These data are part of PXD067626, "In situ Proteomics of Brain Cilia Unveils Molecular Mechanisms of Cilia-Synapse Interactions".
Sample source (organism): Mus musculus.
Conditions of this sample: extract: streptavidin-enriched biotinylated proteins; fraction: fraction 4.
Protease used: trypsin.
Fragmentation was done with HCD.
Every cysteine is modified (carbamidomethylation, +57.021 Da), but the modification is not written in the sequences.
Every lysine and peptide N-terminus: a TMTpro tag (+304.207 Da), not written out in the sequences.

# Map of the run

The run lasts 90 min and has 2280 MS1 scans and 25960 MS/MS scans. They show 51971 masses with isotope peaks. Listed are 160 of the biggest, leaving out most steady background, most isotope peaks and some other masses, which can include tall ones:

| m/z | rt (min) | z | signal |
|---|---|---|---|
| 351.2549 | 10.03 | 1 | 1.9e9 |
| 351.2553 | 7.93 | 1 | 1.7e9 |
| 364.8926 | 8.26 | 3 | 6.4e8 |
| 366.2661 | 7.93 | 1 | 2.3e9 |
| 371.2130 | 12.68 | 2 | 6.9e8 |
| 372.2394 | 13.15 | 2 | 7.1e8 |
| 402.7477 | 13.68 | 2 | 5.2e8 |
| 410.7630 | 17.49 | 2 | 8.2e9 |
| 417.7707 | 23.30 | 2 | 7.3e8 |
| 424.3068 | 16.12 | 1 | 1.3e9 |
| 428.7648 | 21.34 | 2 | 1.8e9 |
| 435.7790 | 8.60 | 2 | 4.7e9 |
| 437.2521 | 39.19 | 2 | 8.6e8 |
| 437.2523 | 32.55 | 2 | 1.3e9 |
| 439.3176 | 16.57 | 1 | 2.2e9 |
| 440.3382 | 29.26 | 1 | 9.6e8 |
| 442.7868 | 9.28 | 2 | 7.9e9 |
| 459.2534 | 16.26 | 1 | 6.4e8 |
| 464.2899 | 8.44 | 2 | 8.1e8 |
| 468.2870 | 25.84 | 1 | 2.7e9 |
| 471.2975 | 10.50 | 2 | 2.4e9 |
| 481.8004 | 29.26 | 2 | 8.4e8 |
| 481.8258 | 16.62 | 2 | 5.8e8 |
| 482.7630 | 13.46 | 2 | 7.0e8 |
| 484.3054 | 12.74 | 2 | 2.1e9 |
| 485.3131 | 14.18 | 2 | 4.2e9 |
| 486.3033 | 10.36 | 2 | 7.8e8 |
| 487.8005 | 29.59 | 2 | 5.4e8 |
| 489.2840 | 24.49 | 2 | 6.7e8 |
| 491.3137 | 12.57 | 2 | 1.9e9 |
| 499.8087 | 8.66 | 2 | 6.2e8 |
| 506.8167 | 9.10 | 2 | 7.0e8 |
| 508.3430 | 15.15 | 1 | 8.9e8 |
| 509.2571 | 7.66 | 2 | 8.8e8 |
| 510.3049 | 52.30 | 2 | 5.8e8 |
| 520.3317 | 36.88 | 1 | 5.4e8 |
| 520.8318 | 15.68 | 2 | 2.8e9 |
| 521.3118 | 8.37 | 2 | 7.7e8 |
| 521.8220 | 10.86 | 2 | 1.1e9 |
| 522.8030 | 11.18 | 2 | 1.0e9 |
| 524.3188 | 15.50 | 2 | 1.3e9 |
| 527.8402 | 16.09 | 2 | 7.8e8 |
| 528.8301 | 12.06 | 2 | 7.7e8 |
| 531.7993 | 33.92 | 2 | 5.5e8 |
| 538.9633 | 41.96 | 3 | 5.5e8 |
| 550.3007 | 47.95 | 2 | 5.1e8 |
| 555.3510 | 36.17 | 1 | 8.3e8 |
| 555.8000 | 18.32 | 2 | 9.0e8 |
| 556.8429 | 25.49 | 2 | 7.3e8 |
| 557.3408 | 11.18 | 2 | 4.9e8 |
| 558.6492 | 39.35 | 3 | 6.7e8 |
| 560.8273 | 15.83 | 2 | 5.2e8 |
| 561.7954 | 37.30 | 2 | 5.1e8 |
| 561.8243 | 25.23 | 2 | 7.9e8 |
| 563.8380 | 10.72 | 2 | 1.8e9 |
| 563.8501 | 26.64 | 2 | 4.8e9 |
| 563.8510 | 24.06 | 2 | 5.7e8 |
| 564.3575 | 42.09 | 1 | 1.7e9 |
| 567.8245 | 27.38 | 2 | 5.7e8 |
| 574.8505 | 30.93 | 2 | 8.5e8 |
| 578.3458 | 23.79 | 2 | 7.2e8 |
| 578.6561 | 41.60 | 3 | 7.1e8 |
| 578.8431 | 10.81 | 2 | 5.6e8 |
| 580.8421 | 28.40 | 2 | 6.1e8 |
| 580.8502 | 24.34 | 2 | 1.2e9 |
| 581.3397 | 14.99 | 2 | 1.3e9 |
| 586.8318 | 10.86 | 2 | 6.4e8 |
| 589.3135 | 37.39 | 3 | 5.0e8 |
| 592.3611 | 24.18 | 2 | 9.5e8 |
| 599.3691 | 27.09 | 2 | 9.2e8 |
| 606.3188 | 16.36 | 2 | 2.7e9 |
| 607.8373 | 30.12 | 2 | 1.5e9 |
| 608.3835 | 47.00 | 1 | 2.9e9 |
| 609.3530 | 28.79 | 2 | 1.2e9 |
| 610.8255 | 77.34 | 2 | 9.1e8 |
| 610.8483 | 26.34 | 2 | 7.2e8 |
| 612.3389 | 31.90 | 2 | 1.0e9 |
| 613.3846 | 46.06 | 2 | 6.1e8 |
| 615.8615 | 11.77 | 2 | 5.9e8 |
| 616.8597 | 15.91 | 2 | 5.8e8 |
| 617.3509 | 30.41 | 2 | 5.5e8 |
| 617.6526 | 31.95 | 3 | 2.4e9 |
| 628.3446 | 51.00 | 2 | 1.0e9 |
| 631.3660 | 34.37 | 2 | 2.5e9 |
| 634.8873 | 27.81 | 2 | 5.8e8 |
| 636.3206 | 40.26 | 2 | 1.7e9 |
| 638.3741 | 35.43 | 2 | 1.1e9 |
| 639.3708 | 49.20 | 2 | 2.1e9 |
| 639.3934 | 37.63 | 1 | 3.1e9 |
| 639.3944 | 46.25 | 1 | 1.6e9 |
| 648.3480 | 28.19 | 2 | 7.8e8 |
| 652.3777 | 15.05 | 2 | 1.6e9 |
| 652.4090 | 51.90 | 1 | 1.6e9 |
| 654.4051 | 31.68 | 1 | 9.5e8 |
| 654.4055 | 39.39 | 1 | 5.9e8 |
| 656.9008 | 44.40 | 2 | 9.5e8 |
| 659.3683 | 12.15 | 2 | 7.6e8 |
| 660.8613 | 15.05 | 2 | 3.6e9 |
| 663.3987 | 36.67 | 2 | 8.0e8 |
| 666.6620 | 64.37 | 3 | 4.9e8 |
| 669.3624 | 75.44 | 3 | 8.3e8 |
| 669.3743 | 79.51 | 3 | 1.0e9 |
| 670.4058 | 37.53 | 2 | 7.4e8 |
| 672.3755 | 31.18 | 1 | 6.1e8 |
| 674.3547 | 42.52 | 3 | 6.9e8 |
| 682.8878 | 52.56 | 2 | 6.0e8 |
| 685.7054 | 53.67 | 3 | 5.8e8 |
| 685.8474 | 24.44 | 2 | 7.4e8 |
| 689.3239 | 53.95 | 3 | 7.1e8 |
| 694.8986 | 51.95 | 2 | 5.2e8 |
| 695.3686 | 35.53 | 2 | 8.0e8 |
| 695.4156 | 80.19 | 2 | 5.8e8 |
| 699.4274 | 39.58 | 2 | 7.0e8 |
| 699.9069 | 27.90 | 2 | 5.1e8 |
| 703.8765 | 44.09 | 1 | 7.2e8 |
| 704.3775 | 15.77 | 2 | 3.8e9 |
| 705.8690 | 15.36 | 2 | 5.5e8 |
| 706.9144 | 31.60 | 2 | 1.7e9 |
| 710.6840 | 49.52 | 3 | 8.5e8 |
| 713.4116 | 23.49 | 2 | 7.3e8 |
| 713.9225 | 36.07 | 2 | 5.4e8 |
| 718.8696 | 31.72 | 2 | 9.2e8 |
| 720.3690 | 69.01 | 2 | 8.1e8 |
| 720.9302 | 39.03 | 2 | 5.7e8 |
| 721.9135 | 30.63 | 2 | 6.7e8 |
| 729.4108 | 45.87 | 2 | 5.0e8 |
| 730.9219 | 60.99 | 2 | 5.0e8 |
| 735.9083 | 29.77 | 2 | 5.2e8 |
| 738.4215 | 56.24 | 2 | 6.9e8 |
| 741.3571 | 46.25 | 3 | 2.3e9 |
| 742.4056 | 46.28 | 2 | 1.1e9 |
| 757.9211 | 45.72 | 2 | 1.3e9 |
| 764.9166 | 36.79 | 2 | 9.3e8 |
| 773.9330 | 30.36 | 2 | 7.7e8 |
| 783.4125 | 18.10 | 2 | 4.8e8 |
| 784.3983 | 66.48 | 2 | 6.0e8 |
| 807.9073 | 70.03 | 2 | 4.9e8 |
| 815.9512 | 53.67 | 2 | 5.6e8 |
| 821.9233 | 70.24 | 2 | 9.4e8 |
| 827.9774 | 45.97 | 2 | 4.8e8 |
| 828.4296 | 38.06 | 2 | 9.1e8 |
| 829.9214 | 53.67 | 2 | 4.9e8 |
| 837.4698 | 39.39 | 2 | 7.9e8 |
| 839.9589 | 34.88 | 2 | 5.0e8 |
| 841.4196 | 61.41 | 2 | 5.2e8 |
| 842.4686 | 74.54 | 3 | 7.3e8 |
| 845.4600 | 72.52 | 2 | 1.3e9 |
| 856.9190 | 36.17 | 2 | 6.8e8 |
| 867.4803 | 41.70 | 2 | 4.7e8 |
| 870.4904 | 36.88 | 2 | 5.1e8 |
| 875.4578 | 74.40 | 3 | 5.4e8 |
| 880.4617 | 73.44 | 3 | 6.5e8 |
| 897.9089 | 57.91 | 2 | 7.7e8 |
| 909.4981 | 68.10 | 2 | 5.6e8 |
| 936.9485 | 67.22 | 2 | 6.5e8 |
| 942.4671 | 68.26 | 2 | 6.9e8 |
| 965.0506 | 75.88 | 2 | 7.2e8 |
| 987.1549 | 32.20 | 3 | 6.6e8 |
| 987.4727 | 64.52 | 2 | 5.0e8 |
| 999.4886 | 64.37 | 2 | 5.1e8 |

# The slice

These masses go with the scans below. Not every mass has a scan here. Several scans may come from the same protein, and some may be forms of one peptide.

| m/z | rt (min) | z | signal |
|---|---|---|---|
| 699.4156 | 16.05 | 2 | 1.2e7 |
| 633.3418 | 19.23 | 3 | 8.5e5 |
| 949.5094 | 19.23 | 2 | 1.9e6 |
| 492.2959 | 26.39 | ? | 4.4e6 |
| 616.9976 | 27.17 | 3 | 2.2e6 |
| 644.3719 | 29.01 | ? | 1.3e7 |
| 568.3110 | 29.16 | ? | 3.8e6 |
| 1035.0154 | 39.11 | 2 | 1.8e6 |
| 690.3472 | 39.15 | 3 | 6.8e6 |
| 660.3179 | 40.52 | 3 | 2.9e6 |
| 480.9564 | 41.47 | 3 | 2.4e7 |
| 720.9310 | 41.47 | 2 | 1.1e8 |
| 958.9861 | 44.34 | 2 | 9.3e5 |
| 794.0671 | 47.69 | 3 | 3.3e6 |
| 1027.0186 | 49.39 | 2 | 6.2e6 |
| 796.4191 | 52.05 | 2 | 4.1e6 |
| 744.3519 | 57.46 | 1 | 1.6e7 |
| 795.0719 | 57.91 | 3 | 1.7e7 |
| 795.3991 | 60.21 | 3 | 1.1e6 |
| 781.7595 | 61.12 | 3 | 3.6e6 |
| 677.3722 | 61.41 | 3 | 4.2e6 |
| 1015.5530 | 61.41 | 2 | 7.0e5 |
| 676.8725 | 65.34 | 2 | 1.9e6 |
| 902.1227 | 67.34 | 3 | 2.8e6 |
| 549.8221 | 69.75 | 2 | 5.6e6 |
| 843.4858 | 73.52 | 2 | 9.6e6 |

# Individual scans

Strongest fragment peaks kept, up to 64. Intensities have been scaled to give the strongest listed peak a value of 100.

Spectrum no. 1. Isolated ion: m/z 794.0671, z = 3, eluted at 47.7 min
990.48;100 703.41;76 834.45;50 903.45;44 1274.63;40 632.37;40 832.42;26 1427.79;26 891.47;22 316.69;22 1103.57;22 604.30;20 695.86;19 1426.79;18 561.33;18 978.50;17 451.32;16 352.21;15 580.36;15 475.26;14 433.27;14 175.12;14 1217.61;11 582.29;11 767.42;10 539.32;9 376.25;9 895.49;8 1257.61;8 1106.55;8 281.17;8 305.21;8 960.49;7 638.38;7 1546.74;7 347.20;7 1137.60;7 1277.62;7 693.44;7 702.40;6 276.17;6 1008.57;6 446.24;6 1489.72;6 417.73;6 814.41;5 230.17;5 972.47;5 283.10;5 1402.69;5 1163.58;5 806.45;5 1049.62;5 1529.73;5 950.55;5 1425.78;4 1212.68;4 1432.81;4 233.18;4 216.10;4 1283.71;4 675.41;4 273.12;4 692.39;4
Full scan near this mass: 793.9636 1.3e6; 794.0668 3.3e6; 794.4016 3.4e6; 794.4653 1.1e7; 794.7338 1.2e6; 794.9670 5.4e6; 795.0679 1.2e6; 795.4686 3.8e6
Peak identities:
y(1) +R: 175.12
y(2) +T: 276.17
y(3) +A: 347.20
y(4) +Q: 475.26
y(5) +E: 604.30
y(7) +EV: 832.42
y(8) +A: 903.45
y(9) +S: 990.48
y(10) +L: 1103.57
y(11) +N: 1217.61
y(12) +G: 1274.63
y(13) +Q: 1402.69
y(14) +S: 1489.72
y(15) +G: 1546.74
b(1) +Q: 433.27
b(2) +Q: 561.33
b(3) +A: 632.37
b(4) +A: 703.41
b(5) +M: 834.45
b(6) +G: 891.47
b(7) +S: 978.50
b(8) +Q: 1106.55
b(9) +G: 1163.58
b(10) +N: 1277.62
y(7)-18: 814.41
y(9)-18: 972.47
y(12)-17: 1257.61
y(15)-17: 1529.73
b(7)-18: 960.49
a(4): 675.41
a(5): 806.45
int SQ: 216.10
int GSQ: 273.12
cleaved tag: 305.21
Interpretation: QQAAMGSQGNLSAEVEQATR [99%]

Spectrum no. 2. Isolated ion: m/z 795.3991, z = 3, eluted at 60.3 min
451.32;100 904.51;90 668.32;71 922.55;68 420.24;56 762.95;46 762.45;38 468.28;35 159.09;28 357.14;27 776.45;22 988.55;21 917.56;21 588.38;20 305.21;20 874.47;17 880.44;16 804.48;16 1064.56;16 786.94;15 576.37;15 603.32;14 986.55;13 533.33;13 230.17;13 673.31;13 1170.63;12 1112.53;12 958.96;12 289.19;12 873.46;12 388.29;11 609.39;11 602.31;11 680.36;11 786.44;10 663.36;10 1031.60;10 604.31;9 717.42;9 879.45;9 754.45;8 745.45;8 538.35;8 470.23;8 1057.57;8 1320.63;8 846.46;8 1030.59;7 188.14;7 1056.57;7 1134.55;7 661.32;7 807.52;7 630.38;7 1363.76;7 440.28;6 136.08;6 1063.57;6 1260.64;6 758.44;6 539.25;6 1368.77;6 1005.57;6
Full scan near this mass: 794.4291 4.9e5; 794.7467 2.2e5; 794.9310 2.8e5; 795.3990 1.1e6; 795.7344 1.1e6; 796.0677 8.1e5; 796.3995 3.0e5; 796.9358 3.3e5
Peak identities:
y(1) +K: 451.32
y(2) +H: 588.38
y(3) +E: 717.42
y(4) +E: 846.46
y(6) +CQ: 1134.55
y(7) +W: 1320.63
y(13)(2+): 958.96
b(1) +Y: 468.28
b(3) +PN(+0.98): 680.36
b(5) +AE: 880.44
b(7) +LA: 1064.56
a(1): 440.28
imm(Y): 136.08
imm(W): 159.09
cleaved tag: 305.21
Interpretation: YPN(+0.98)AELAWCQEEHK [95%]

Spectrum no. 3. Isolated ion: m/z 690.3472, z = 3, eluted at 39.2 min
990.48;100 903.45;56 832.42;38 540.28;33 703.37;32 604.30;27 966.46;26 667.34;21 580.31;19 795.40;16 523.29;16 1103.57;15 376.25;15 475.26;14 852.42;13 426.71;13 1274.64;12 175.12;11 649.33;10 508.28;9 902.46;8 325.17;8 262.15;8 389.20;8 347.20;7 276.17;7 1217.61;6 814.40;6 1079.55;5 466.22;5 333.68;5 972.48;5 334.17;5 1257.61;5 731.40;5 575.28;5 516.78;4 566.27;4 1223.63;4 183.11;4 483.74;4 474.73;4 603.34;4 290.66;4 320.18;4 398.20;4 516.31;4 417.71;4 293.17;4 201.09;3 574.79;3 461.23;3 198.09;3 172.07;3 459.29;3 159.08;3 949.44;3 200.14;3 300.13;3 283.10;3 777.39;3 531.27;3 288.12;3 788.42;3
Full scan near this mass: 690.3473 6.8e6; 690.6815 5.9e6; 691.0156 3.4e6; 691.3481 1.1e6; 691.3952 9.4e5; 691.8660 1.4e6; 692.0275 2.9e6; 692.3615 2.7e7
Against scan 1, the neutral mass is about 311.16 Da lighter. Recurring here: that scan's y(4), y(5), y(7), y(8), y(9), y(10), y(11) and y(12). Moved by the same mass: scan 1's b(5) to 523.29 (b(2) here), b(6) to 580.31 (b(3) here), b(7) to 667.34 (b(4) here), b(8) to 795.40 (b(5) here), b(9) to 852.42 (b(6) here).
Peak identities:
y(1) +R: 175.12
y(2) +T: 276.17
y(3) +A: 347.20
y(4) +Q: 475.26
y(5) +E: 604.30
y(6) +V: 703.37
y(7) +E: 832.42
y(8) +A: 903.45
y(9) +S: 990.48
y(10) +L: 1103.57
y(11) +N: 1217.61
y(12) +G: 1274.64
b(1) +A: 376.25
b(2) +M(+15.99): 523.29
b(3) +G: 580.31
b(4) +S: 667.34
b(5) +Q: 795.40
b(6) +G: 852.42
b(7) +N: 966.46
b(8) +L: 1079.55
y(7)-18: 814.40
y(9)-18: 972.48
y(12)-17: 1257.61
b(2)-64: 459.29
b(3)-64: 516.31
b(4)-64: 603.34
b(4)-18: 649.33
b(5)-64: 731.40
b(5)-18: 777.39
b(6)-64: 788.42
b(7)-64: 902.46
b(7)-17: 949.44
int SA: 159.08
int GN: 172.07
int AE: 201.09
int SAE: 288.12
int QGN: 300.13
Interpretation: AM(+15.99)GSQGNLSAEVEQATR [99%]

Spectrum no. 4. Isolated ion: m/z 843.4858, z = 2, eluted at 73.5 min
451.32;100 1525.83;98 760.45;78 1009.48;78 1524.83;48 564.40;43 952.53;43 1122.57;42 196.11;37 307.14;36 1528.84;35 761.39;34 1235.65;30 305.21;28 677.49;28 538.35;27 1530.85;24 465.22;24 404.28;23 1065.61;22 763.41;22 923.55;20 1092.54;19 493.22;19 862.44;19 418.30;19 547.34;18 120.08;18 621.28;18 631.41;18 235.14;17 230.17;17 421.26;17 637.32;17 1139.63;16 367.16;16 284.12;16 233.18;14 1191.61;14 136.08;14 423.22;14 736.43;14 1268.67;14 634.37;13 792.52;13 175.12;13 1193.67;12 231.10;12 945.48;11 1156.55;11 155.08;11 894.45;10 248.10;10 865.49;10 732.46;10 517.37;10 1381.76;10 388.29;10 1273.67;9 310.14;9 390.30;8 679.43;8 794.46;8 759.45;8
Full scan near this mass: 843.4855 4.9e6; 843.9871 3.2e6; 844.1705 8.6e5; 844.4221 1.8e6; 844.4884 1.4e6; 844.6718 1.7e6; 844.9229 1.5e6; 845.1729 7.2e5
Peak identities:
y(1) +K: 451.32
y(2) +L: 564.40
y(3) +I: 677.49
y(4) +D: 792.52
y(5) +M: 923.55
y(7) +SE: 1139.63
y(8) +E: 1268.67
b(1) +L: 418.30
b(2) +E: 547.34
b(3) +S: 634.37
b(4) +E: 763.41
b(5) +M: 894.45
b(6) +D: 1009.48
b(7) +I: 1122.57
b(8) +L: 1235.65
a(1): 390.30
cleaved tag: 305.21
Interpretation: LESEMDILK [99%]

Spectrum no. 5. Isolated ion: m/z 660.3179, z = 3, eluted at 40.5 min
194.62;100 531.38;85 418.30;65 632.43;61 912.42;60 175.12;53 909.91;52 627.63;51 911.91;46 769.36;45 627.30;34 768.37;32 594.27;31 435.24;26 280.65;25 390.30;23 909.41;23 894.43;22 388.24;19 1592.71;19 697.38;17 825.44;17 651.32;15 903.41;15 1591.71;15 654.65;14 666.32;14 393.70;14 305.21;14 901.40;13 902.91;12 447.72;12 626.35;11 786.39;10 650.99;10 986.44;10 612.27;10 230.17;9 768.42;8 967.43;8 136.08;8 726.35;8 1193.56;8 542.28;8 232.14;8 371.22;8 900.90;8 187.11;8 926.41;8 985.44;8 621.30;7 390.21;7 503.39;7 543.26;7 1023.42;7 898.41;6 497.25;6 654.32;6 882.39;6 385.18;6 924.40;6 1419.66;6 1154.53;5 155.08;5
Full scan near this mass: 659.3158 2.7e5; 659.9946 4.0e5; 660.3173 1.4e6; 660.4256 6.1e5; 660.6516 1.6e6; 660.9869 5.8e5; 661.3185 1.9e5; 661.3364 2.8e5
Peak identities: -
Interpretation: not identified

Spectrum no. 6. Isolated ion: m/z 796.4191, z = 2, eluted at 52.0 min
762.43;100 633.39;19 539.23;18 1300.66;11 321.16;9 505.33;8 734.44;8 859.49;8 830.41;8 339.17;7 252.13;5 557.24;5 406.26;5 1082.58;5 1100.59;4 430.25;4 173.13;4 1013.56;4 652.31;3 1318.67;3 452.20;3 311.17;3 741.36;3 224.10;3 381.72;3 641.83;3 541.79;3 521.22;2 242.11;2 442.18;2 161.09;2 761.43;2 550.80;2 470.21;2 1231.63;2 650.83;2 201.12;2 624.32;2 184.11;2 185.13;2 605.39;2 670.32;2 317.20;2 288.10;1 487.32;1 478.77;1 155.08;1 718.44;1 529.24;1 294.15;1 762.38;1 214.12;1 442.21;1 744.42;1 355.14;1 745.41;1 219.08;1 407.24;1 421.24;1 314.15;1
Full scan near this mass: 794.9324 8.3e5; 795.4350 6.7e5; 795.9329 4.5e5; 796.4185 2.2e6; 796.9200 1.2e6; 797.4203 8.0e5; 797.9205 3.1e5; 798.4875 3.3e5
Peak identities:
y(2) +AA: 161.09
y(9): 830.41
b(1) +T: 406.26
b(2) +V: 505.33
b(3) +Q: 633.39
b(4) +E: 762.43
b(5) +P: 859.49
b(7) +PG: 1013.56
b(8) +S: 1100.59
b(9) +M: 1231.63
b(10) +S: 1318.67
b(2)-18: 487.32
b(4)-18: 744.42
b(4)-17: 745.41
b(8)-18: 1082.58
b(10)-18: 1300.66
a(3): 605.39
a(4): 734.44
int PG: 155.08
int SI-28: 173.13
int IA: 185.13
int SI: 201.12
int SM: 219.08
int PGS-18: 224.10
int PGS: 242.11
int PPG: 252.13
int PPGS: 339.17
int PPGSM: 470.21
int PPGSMS: 557.24
Interpretation: TVQEPPGSMSIAA [99%]

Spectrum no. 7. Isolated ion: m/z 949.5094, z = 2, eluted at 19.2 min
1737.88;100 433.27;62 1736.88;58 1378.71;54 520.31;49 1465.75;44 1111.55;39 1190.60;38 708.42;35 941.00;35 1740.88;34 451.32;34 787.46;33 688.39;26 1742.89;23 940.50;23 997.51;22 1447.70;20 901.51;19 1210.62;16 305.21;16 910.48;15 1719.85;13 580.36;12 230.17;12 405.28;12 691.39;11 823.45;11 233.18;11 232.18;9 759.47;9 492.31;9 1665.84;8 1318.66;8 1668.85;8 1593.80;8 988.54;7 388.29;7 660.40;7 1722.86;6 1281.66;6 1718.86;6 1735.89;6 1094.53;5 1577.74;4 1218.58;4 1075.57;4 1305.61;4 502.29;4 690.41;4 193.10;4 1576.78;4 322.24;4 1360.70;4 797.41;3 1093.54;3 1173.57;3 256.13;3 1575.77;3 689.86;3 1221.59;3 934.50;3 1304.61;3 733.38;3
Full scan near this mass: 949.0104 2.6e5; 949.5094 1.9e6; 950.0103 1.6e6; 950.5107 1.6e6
Peak identities:
y(1) +K: 451.32
y(2) +E: 580.36
y(3) +Q: 708.42
y(4) +D: 823.45
y(5) +S: 910.48
y(6) +S: 997.51
y(7) +N: 1111.55
y(8) +V: 1210.62
y(9) +A: 1281.66
y(10) +P: 1378.71
y(10)(2+): 689.86
y(11) +S: 1465.75
y(11)(2+): 733.38
b(1) +Q: 433.27
b(2) +S: 520.31
b(4) +PA: 688.39
b(5) +V: 787.46
b(6) +N: 901.51
b(7) +S: 988.54
b(8) +S: 1075.57
b(9) +D: 1190.60
b(10) +Q: 1318.66
b(11) +E: 1447.70
y(3)-18: 690.41
y(3)-17: 691.39
y(7)-18: 1093.54
y(7)-17: 1094.53
y(10)-18: 1360.70
b(2)-18: 502.29
b(9)-17: 1173.57
a(1): 405.28
a(2): 492.31
a(4): 660.40
a(5): 759.47
parent-18(2+): 940.50
parent-17(2+): 941.00
int SPA: 256.13
cleaved tag: 305.21
Interpretation: QSPAVNSSDQEK [99%]

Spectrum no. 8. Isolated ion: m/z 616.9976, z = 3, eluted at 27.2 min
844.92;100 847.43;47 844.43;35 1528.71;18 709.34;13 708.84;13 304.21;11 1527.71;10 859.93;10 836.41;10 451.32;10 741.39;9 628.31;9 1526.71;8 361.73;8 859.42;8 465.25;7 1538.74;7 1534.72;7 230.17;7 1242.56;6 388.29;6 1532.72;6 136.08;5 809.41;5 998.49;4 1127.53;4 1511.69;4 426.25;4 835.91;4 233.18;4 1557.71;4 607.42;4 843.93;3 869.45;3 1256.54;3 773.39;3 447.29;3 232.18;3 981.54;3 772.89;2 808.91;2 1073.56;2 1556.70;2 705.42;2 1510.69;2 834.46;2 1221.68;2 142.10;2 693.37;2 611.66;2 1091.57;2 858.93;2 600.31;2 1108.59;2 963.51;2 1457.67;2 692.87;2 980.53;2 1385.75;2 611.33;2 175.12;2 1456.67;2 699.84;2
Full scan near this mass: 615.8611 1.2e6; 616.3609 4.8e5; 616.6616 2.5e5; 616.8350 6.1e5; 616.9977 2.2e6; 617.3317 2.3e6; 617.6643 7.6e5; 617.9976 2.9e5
Peak identities:
y(1) +K: 451.32
y(2) +R: 607.42
y(2)(2+): 304.21
y(3)(2+) +D: 361.73
y(4)(2+) +E: 426.25
y(5) +E: 980.53
y(6) +Q: 1108.59
y(7) +I: 1221.68
y(8)(2+) +Y: 692.87
b(1) +C: 465.25
b(2) +Y: 628.31
b(3) +I: 741.39
b(4) +Q: 869.45
b(5) +E: 998.49
b(6) +E: 1127.53
b(7) +D: 1242.56
b(8)(2+) +R: 699.84
y(3)-17: 705.42
y(4)-17: 834.46
y(5)-17: 963.51
y(6)-17: 1091.57
a(2): 600.31
imm(Y): 136.08
y(8)(2+)+i: 693.37
Interpretation: CYIQEEDRK [99%]

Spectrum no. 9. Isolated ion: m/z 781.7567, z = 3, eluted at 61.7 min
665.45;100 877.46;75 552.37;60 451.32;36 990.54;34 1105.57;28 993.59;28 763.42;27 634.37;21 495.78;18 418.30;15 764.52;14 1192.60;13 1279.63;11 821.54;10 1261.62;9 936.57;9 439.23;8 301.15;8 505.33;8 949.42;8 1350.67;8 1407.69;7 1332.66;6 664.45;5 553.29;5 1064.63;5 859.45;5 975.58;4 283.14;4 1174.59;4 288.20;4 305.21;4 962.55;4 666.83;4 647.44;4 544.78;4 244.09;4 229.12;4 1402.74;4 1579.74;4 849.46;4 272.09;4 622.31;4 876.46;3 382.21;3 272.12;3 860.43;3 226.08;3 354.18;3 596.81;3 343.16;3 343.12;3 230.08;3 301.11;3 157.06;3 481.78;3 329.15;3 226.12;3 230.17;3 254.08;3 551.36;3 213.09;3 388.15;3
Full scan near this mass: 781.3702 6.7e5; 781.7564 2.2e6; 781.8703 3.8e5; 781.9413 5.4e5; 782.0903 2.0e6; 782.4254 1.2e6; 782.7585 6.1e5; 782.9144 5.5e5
Peak identities:
y(1) +K: 451.32
y(2) +T: 552.37
y(3) +L: 665.45
y(4) +V: 764.52
y(5) +G: 821.54
y(6) +N(+0.98): 936.57
y(7) +G: 993.59
y(8) +A: 1064.63
b(1) +L: 418.30
b(2) +S: 505.33
b(3) +E: 634.37
b(4) +E: 763.42
b(5) +N: 877.46
b(6) +I: 990.54
b(7) +D: 1105.57
b(8) +S: 1192.60
b(9) +S: 1279.63
b(10) +A: 1350.67
b(11) +G: 1407.69
b(13) +N(+0.98)G: 1579.74
y(3)-18: 647.44
y(7)-18: 975.58
b(5)-18: 859.45
b(5)-17: 860.43
b(8)-18: 1174.59
b(9)-18: 1261.62
b(10)-18: 1332.66
a(5): 849.46
a(6): 962.55
int EN-18: 226.08
int ID: 229.12
int GN(+0.98)G: 230.08
int EN: 244.09
int N(+0.98)GV: 272.12
int AGN(+0.98)G: 301.11
int GN(+0.98)GV: 329.15
int NID: 343.16
cleaved tag: 305.21
Interpretation: LSEENIDSSAGN(+0.98)GVLTK [99%]

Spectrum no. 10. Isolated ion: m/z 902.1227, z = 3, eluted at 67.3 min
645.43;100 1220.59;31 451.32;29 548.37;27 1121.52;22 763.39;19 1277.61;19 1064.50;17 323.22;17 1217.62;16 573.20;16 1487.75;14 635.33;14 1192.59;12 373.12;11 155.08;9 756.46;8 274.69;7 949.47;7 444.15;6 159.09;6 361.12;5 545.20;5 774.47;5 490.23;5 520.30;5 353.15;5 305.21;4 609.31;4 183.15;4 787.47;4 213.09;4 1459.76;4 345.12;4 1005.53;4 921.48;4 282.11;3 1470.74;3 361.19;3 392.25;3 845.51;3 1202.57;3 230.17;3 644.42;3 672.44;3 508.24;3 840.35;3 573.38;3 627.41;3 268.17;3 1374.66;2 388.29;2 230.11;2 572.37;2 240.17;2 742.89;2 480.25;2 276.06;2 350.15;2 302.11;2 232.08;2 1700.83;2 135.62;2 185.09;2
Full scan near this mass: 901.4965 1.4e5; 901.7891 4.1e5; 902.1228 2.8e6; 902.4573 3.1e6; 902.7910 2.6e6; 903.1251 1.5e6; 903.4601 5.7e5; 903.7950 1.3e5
Peak identities:
y(1) +K: 451.32
y(2) +P: 548.37
y(2)(2+): 274.69
y(3) +P: 645.43
y(3)(2+): 323.22
y(4) +E: 774.47
y(5) +A: 845.51
y(6) +C: 1005.53
y(8) +PD: 1217.62
y(8)(2+): 609.31
y(11)(2+) +GPL: 742.89
b(1) +S: 392.25
b(2) +Q: 520.30
b(3) +D: 635.33
b(4) +Q: 763.39
b(5) +W: 949.47
b(6) +D: 1064.50
b(7) +G: 1121.52
b(8) +V: 1220.59
b(9) +G: 1277.61
b(10) +P: 1374.66
b(11) +L: 1487.75
y(3)-18: 627.41
y(4)-18: 756.46
b(8)-18: 1202.57
a(5): 921.48
a(8): 1192.59
a(11): 1459.76
int GP: 155.08
int PD-28: 185.09
int PD: 213.09
int CA: 232.08
int GPL: 268.17
int DC: 276.06
int WD: 302.11
int CAE: 361.12
int PDC: 373.12
int PDCA: 444.15
int DQWD: 545.20
int PDCAE: 573.20
imm(W): 159.09
cleaved tag: 305.21
Interpretation: SQDQWDGVGPLPDCAEPPK [99%]

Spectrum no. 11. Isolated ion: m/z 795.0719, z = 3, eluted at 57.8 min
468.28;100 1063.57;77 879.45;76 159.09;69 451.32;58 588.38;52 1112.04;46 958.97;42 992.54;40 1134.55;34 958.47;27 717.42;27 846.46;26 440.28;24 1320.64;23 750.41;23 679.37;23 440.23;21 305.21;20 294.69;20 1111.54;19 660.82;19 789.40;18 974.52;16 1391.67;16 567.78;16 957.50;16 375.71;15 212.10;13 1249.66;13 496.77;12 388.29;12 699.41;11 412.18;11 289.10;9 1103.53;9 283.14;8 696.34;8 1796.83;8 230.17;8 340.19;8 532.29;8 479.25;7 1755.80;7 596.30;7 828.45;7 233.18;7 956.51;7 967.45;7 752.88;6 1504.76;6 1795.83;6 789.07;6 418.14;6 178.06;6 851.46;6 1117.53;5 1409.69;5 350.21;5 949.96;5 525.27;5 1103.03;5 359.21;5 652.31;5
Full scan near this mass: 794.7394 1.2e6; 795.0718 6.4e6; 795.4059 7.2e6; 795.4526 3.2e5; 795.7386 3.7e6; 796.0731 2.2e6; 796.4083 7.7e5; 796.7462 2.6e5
Against scan 2, this peptide measures about 0.98 Da lighter. Shared peaks include scan 2's b(1), y(1), y(2), y(3), y(4), y(6) and y(7). Moved by the same mass, divided by the ion's charge: scan 2's b(3) to 679.37, b(5) to 879.45, b(7) to 1063.57, y(13)(2+) to 958.47.
Peak identities:
y(1) +K: 451.32
y(2) +H: 588.38
y(2)(2+): 294.69
y(3) +E: 717.42
y(3)(2+): 359.21
y(4) +E: 846.46
y(5) +Q: 974.52
y(6) +C: 1134.55
y(6)(2+): 567.78
y(7) +W: 1320.64
y(7)(2+): 660.82
y(8) +A: 1391.67
y(8)(2+): 696.34
y(9) +L: 1504.76
y(9)(2+): 752.88
y(13)(2+): 958.47
b(1) +Y: 468.28
b(3) +PN: 679.37
b(4) +A: 750.41
b(5) +E: 879.45
b(6) +L: 992.54
b(7) +A: 1063.57
b(8) +W: 1249.66
b(9) +C: 1409.69
b(12) +QEE: 1795.83
y(3)-18: 699.41
y(3)-18(2+): 350.21
y(4)-18: 828.45
y(5)-18: 956.51
y(5)-17: 957.50
y(5)-17(2+): 479.25
y(6)-17: 1117.53
y(7)-17(2+): 652.31
y(13)-17(2+): 949.96
a(1): 440.28
a(5): 851.46
parent-18(3+): 789.07
parent-17(3+): 789.40
int PN: 212.10
int PNA: 283.14
int CQ: 289.10
int PNAE: 412.18
int CQE: 418.14
int PNAEL: 525.27
int PNAELA: 596.30
imm(W): 159.09
cleaved tag: 305.21
y(13)(2+)+i: 958.97
b(12)+i: 1796.83
Interpretation: YPNAELAWCQEEHK [99%]

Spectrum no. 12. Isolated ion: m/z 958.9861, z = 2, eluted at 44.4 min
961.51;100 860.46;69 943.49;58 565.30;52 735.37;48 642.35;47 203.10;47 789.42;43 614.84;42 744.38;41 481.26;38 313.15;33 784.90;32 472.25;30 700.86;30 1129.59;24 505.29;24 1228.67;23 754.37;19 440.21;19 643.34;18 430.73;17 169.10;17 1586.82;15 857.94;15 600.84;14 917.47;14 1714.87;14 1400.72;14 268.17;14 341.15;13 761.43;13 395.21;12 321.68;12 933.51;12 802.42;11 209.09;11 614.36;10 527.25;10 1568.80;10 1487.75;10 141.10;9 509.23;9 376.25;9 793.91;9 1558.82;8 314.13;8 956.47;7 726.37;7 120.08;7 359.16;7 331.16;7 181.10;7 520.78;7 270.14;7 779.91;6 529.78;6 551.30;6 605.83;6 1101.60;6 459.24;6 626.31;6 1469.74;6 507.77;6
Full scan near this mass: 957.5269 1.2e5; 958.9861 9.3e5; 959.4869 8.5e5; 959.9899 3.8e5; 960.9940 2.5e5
Peak identities:
y(2) +PS: 203.10
y(3) +Q: 331.16
y(10): 956.47
b(1) +A: 376.25
b(2) +E: 505.29
b(3) +H: 642.35
b(4) +F: 789.42
b(5) +A: 860.46
b(6) +T: 961.51
b(8) +PA: 1129.59
b(8)(2+): 565.30
b(9) +V: 1228.67
b(9)(2+): 614.84
b(10)(2+) +G: 643.34
b(11) +D: 1400.72
b(11)(2+): 700.86
b(12) +S: 1487.75
b(12)(2+): 744.38
b(13) +V: 1586.82
b(13)(2+): 793.91
b(14) +Q: 1714.87
b(14)(2+): 857.94
y(3)-18: 313.15
y(3)-17: 314.13
b(6)-18: 943.49
b(9)-18(2+): 605.83
b(12)-18: 1469.74
b(12)-18(2+): 735.37
b(13)-18: 1568.80
b(13)-18(2+): 784.90
a(3): 614.36
a(4): 761.43
a(6): 933.51
a(8): 1101.60
a(13): 1558.82
int PA-28: 141.10
int PA: 169.10
int PAV: 268.17
int ATP: 270.14
int VGDS: 359.16
int PAVGD: 440.21
int PAVGDS: 527.25
imm(F): 120.08
Interpretation: AEHFATPAVGDSVQPS [99%]

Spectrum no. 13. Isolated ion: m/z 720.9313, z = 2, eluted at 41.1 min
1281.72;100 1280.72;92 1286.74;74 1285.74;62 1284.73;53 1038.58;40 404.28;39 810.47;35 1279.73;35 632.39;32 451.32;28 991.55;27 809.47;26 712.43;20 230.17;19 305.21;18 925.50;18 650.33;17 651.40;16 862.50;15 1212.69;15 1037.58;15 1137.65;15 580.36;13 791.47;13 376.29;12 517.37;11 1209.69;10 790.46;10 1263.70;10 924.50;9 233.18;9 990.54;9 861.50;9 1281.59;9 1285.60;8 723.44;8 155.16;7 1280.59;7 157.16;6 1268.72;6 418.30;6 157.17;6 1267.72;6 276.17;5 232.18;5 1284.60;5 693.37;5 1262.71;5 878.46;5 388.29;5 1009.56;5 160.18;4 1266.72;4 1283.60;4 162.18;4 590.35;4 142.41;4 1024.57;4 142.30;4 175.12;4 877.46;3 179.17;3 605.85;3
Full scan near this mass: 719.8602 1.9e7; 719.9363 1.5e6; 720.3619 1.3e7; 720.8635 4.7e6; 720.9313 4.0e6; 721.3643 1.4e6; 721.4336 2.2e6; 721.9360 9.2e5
Peak identities:
y(1) +K: 451.32
y(2) +E: 580.36
y(3) +A: 651.40
y(5) +SA: 809.47
y(6) +D: 924.50
y(7) +L: 1037.58
b(1) +V: 404.28
b(2) +L: 517.37
b(3) +D: 632.39
b(5) +SA: 790.46
b(6) +A: 861.50
b(7) +E: 990.54
y(5)-18: 791.47
a(1): 376.29
cleaved tag: 305.21
Interpretation: VLDSAAEK [99%]

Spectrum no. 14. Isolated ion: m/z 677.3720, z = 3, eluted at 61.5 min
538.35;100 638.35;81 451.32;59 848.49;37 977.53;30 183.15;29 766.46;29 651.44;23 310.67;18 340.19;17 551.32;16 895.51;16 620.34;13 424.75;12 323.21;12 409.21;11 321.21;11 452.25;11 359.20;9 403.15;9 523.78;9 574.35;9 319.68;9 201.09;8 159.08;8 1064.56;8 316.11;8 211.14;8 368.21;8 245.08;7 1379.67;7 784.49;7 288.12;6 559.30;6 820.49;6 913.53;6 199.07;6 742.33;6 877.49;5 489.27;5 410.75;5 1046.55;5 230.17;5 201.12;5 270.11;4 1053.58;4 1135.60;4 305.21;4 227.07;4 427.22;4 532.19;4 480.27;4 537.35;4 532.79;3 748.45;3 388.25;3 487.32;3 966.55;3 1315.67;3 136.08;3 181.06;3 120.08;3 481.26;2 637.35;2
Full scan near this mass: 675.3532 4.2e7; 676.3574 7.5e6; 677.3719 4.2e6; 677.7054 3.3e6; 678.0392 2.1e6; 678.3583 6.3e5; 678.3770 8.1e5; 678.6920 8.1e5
Peak identities:
y(1) +K: 451.32
y(2) +S: 538.35
y(3) +L: 651.44
y(4) +D: 766.46
y(5) +E: 895.51
y(6) +A: 966.55
y(7) +S: 1053.58
b(1) +M(+15.99): 452.25
b(2) +V: 551.32
b(3) +S: 638.35
b(5) +PI: 848.49
b(6) +E: 977.53
b(7) +S: 1064.56
b(8) +A: 1135.60
b(10) +ED: 1379.67
y(4)-18: 748.45
y(5)-18: 877.49
b(2)-64: 487.32
b(3)-64: 574.35
b(3)-18: 620.34
b(5)-64: 784.49
b(6)-64: 913.53
b(7)-18: 1046.55
b(10)-64: 1315.67
a(5): 820.49
int SA: 159.08
int PI-28: 183.15
int AE: 201.09
int LS: 201.12
int PI: 211.14
int ED-18: 227.07
int ED: 245.08
int ESA-18: 270.11
int ESA: 288.12
int AED: 316.11
int PIE: 340.19
int SAED: 403.15
int SPIE: 427.22
cleaved tag: 305.21
Interpretation: M(+15.99)VSPIESAEDLSK [99%]

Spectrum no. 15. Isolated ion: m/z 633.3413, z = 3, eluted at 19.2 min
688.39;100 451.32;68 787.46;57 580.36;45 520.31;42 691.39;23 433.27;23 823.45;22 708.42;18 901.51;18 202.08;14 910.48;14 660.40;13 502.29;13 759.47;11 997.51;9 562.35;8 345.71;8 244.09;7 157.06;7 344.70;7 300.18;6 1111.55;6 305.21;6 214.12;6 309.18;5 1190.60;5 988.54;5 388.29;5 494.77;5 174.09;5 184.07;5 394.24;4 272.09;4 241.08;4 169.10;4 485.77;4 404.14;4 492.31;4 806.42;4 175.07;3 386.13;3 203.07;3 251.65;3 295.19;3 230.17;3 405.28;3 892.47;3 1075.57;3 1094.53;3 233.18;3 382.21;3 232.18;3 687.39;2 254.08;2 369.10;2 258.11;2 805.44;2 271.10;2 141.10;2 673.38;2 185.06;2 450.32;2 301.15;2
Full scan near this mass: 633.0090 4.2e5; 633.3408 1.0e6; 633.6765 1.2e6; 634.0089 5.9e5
The same neutral mass as scan 7, at another charge and at about the same time. Recurring here: that scan's b(9), y(1), y(2), y(3), y(4), y(5), y(6) and y(7).
Peak identities:
y(1) +K: 451.32
y(2) +E: 580.36
y(3) +Q: 708.42
y(4) +D: 823.45
y(5) +S: 910.48
y(6) +S: 997.51
y(7) +N: 1111.55
b(1) +Q: 433.27
b(2) +S: 520.31
b(4) +PA: 688.39
b(5) +V: 787.46
b(6) +N: 901.51
b(7) +S: 988.54
b(8) +S: 1075.57
b(9) +D: 1190.60
y(2)-18: 562.35
y(3)-17: 691.39
y(3)-18(2+): 345.71
y(4)-18: 805.44
y(4)-17: 806.42
y(5)-18: 892.47
y(7)-17: 1094.53
b(2)-18: 502.29
a(1): 405.28
a(2): 492.31
a(4): 660.40
a(5): 759.47
int PA-28: 141.10
int SS-18: 157.06
int PA: 169.10
int NS-28: 174.09
int SS: 175.07
int NS-18: 184.07
int SD-18: 185.06
int NS: 202.08
int SD: 203.07
int VN: 214.12
int DQ: 244.09
int QE: 258.11
int VNS: 301.15
int PAVN: 382.21
int NSSD: 404.14
cleaved tag: 305.21
Interpretation: QSPAVNSSDQEK [99%]

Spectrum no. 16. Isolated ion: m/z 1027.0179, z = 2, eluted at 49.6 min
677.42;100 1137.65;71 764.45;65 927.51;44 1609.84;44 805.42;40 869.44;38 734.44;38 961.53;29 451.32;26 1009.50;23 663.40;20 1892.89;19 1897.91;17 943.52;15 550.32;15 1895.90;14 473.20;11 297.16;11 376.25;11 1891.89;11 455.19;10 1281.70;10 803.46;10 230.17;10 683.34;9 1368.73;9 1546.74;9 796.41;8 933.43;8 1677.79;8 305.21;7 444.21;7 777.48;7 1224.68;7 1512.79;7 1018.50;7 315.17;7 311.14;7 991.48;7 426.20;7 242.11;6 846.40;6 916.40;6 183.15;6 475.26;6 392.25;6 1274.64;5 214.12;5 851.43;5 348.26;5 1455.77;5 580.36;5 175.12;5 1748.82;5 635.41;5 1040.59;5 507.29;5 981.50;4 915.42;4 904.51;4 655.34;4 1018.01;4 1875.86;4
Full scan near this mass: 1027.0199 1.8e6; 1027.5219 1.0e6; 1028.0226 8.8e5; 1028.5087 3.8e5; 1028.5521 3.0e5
Compared with scan 3, the neutral mass is about 16.00 Da lighter. The peaks in common include scan 3's b(1), y(1), y(4) and y(12). Shifted by that mass: scan 3's b(2) to 507.29.
Peak identities:
y(1) +R: 175.12
y(4) +QAT: 475.26
y(12): 1274.64
y(15) +GSQ: 1546.74
y(16) +M: 1677.79
b(1) +A: 376.25
b(2) +M: 507.29
a(1): 348.26
parent-18(2+): 1018.01
parent-17(2+): 1018.50
cleaved tag: 305.21
Interpretation: AMGSQGNLSAEVEQATR [60%]

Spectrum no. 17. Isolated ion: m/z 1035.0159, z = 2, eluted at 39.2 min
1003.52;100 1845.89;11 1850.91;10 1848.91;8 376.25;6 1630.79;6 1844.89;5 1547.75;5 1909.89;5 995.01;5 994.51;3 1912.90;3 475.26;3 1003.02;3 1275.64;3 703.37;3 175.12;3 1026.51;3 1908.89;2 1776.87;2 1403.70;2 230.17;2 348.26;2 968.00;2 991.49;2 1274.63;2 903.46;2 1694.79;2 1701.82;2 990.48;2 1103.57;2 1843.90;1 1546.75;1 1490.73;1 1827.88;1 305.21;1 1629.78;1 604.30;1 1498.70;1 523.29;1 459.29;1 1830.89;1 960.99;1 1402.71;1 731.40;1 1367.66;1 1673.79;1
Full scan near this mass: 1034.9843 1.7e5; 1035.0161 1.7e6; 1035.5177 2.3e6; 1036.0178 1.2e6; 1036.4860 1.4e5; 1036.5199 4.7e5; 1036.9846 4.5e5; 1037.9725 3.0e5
Same neutral mass as scan 3, in a different charge state and at about the same time. Shared peaks include that scan's y(1), y(4), y(5), y(6), y(8), y(9), y(10) and y(12).
Peak identities:
y(1) +R: 175.12
y(4) +QAT: 475.26
y(5) +E: 604.30
y(6) +V: 703.37
y(8) +AE: 903.46
y(9) +S: 990.48
y(10) +L: 1103.57
y(12) +GN: 1274.63
y(15) +GSQ: 1546.75
b(1) +A: 376.25
b(2) +M(+15.99): 523.29
y(16)-64: 1629.78
b(2)-64: 459.29
b(5)-64: 731.40
a(1): 348.26
parent-64(2+): 1003.02
parent-17(2+): 1026.51
cleaved tag: 305.21
y(9)+i: 991.49
Interpretation: AM(+15.99)GSQGNLSAEVEQATR [90%]

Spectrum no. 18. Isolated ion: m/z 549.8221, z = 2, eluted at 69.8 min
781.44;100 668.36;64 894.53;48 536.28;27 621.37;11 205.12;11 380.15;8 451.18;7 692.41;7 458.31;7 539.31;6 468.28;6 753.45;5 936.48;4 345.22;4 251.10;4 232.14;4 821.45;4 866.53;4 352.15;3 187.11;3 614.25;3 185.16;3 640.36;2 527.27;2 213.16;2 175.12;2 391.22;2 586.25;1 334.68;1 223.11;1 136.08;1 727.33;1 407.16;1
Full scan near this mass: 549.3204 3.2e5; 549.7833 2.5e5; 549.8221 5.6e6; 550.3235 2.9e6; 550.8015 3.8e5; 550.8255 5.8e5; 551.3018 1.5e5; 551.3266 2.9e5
Peak identities:
y(2) +VS: 205.12
b(1) +Y: 468.28
b(2) +A: 539.31
b(3) +E: 668.36
b(4) +L: 781.44
b(5) +L: 894.53
y(2)-18: 187.11
a(3): 640.36
a(4): 753.45
a(5): 866.53
int LV-28: 185.16
int LV: 213.16
imm(Y): 136.08
Interpretation: YAELLVS [98%]

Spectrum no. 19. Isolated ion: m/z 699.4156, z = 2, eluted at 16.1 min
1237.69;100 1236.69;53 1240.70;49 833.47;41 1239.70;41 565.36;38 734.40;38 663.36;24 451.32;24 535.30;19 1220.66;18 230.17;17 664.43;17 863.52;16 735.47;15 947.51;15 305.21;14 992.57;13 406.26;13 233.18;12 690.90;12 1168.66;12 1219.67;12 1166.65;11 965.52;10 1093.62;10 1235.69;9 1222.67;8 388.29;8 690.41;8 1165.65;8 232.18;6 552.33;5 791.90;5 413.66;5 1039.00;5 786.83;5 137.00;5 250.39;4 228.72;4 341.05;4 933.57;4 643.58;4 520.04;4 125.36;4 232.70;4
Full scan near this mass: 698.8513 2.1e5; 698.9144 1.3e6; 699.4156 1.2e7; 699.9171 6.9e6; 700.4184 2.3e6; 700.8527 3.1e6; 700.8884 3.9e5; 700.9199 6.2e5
Peak identities:
y(1) +K: 451.32
y(2) +N: 565.36
y(3) +V: 664.43
y(4) +A: 735.47
y(5) +Q: 863.52
y(6) +E: 992.57
b(1) +T: 406.26
b(2) +E: 535.30
b(3) +Q: 663.36
b(4) +A: 734.40
b(5) +V: 833.47
b(6) +N: 947.51
parent-18(2+): 690.41
parent-17(2+): 690.90
cleaved tag: 305.21
Interpretation: TEQAVNK [99%]

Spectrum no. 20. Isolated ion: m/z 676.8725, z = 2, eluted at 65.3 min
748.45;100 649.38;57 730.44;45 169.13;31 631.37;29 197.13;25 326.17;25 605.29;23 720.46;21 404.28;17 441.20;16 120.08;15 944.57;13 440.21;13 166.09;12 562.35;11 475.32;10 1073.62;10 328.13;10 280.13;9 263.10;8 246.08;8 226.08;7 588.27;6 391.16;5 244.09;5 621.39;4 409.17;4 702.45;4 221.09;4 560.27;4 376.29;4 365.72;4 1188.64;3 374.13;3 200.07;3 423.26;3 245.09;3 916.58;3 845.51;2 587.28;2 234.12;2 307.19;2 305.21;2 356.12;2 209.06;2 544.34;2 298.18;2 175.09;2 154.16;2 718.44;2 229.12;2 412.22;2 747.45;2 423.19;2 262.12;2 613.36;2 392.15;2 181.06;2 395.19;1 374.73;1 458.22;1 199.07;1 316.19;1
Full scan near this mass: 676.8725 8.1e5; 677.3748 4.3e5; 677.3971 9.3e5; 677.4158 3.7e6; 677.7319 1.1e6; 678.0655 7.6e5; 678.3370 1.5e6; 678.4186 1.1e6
Peak identities:
y(1) +F: 166.09
y(2) +N: 280.13
y(3) +E: 409.17
y(5) +PV: 605.29
b(1) +V: 404.28
b(2) +A: 475.32
b(3) +S: 562.35
b(4) +S: 649.38
b(5) +V: 748.45
b(6) +P: 845.51
b(7) +V: 944.57
b(8) +E: 1073.62
y(2)-18: 262.12
y(2)-17: 263.10
y(3)-18: 391.16
y(3)-17: 392.15
y(5)-18: 587.28
y(5)-17: 588.27
b(3)-18: 544.34
b(4)-18: 631.37
b(5)-18: 730.44
a(1): 376.29
a(4): 621.39
a(5): 720.46
a(7): 916.58
int VP-28: 169.13
int VP: 197.13
int EN-18: 226.08
int VE: 229.12
int EN: 244.09
int PVE: 326.17
int PVEN: 440.21
imm(F): 120.08
cleaved tag: 305.21
Interpretation: VASSVPVENF [99%]

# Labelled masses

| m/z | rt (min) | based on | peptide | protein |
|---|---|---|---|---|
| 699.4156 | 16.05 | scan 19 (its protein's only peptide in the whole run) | TEQAVNK | Pnpla8 (rests on one peptide) |
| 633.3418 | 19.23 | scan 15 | QSPAVNSSDQEK | Relch |
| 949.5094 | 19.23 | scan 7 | QSPAVNSSDQEK | Relch |
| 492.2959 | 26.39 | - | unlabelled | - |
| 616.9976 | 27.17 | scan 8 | CYIQEEDRK | Relch |
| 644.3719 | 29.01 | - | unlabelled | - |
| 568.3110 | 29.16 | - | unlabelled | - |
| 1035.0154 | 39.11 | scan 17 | AM(+15.99)GSQGNLSAEVEQATR | Atp6v1g2 |
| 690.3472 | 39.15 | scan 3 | AM(+15.99)GSQGNLSAEVEQATR | Atp6v1g2 |
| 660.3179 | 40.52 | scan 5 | unlabelled | - |
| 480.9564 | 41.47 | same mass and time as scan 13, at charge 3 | VLDSAAEK | Gria2 |
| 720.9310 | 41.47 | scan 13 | VLDSAAEK | Gria2 |
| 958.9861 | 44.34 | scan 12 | AEHFATPAVGDSVQPS | Relch |
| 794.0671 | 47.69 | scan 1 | QQAAMGSQGNLSAEVEQATR | Atp6v1g2 |
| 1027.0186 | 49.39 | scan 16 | AMGSQGNLSAEVEQATR (uncertain) | Atp6v1g2, if the peptide is right |
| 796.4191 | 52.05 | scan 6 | TVQEPPGSMSIAA | Relch |
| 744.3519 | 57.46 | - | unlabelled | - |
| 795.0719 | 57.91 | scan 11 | YPNAELAWCQEEHK | Ogdh |
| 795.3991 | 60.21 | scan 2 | YPN(+0.98)AELAWCQEEHK | Ogdh |
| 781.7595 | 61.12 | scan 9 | LSEENIDSSAGN(+0.98)GVLTK | Relch |
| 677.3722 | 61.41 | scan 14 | M(+15.99)VSPIESAEDLSK | Gria2 |
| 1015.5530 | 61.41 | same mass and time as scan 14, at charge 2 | M(+15.99)VSPIESAEDLSK | Gria2 |
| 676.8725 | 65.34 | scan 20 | VASSVPVENF | Ogdh |
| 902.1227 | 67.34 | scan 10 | SQDQWDGVGPLPDCAEPPK | Ctnnd2 |
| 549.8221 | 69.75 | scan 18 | YAELLVS | Ogdh |
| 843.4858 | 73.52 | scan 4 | LESEMDILK | Relch |

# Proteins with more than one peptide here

- Scans 1, 3 and 17: 2 peptides of V-type proton ATPase subunit G 2 (Atp6v1g2, Q9WTT4). These scans cover residues 59-78 of its 118 residues. Scan 16 may belong here too.
- Scans 2, 11, 18 and 20: 3 peptides of 2-oxoglutarate dehydrogenase complex component E1 (Ogdh, Q60597). These scans cover residues 540-546, 620-629 and 948-961 of its 1023 residues.
- Scans 4, 6, 7, 8, 9, 12 and 15: 6 peptides of RAB11-binding protein RELCH (Relch, Q148V7). These scans cover residues 383-407, 421-432, 888-904, 917-925 and 1171-1183 of its 1216 residues.
- Scans 13 and 14: 2 peptides of Glutamate receptor 2 (Gria2, P23819). These scans cover residues 164-171 and 650-662 of its 883 residues.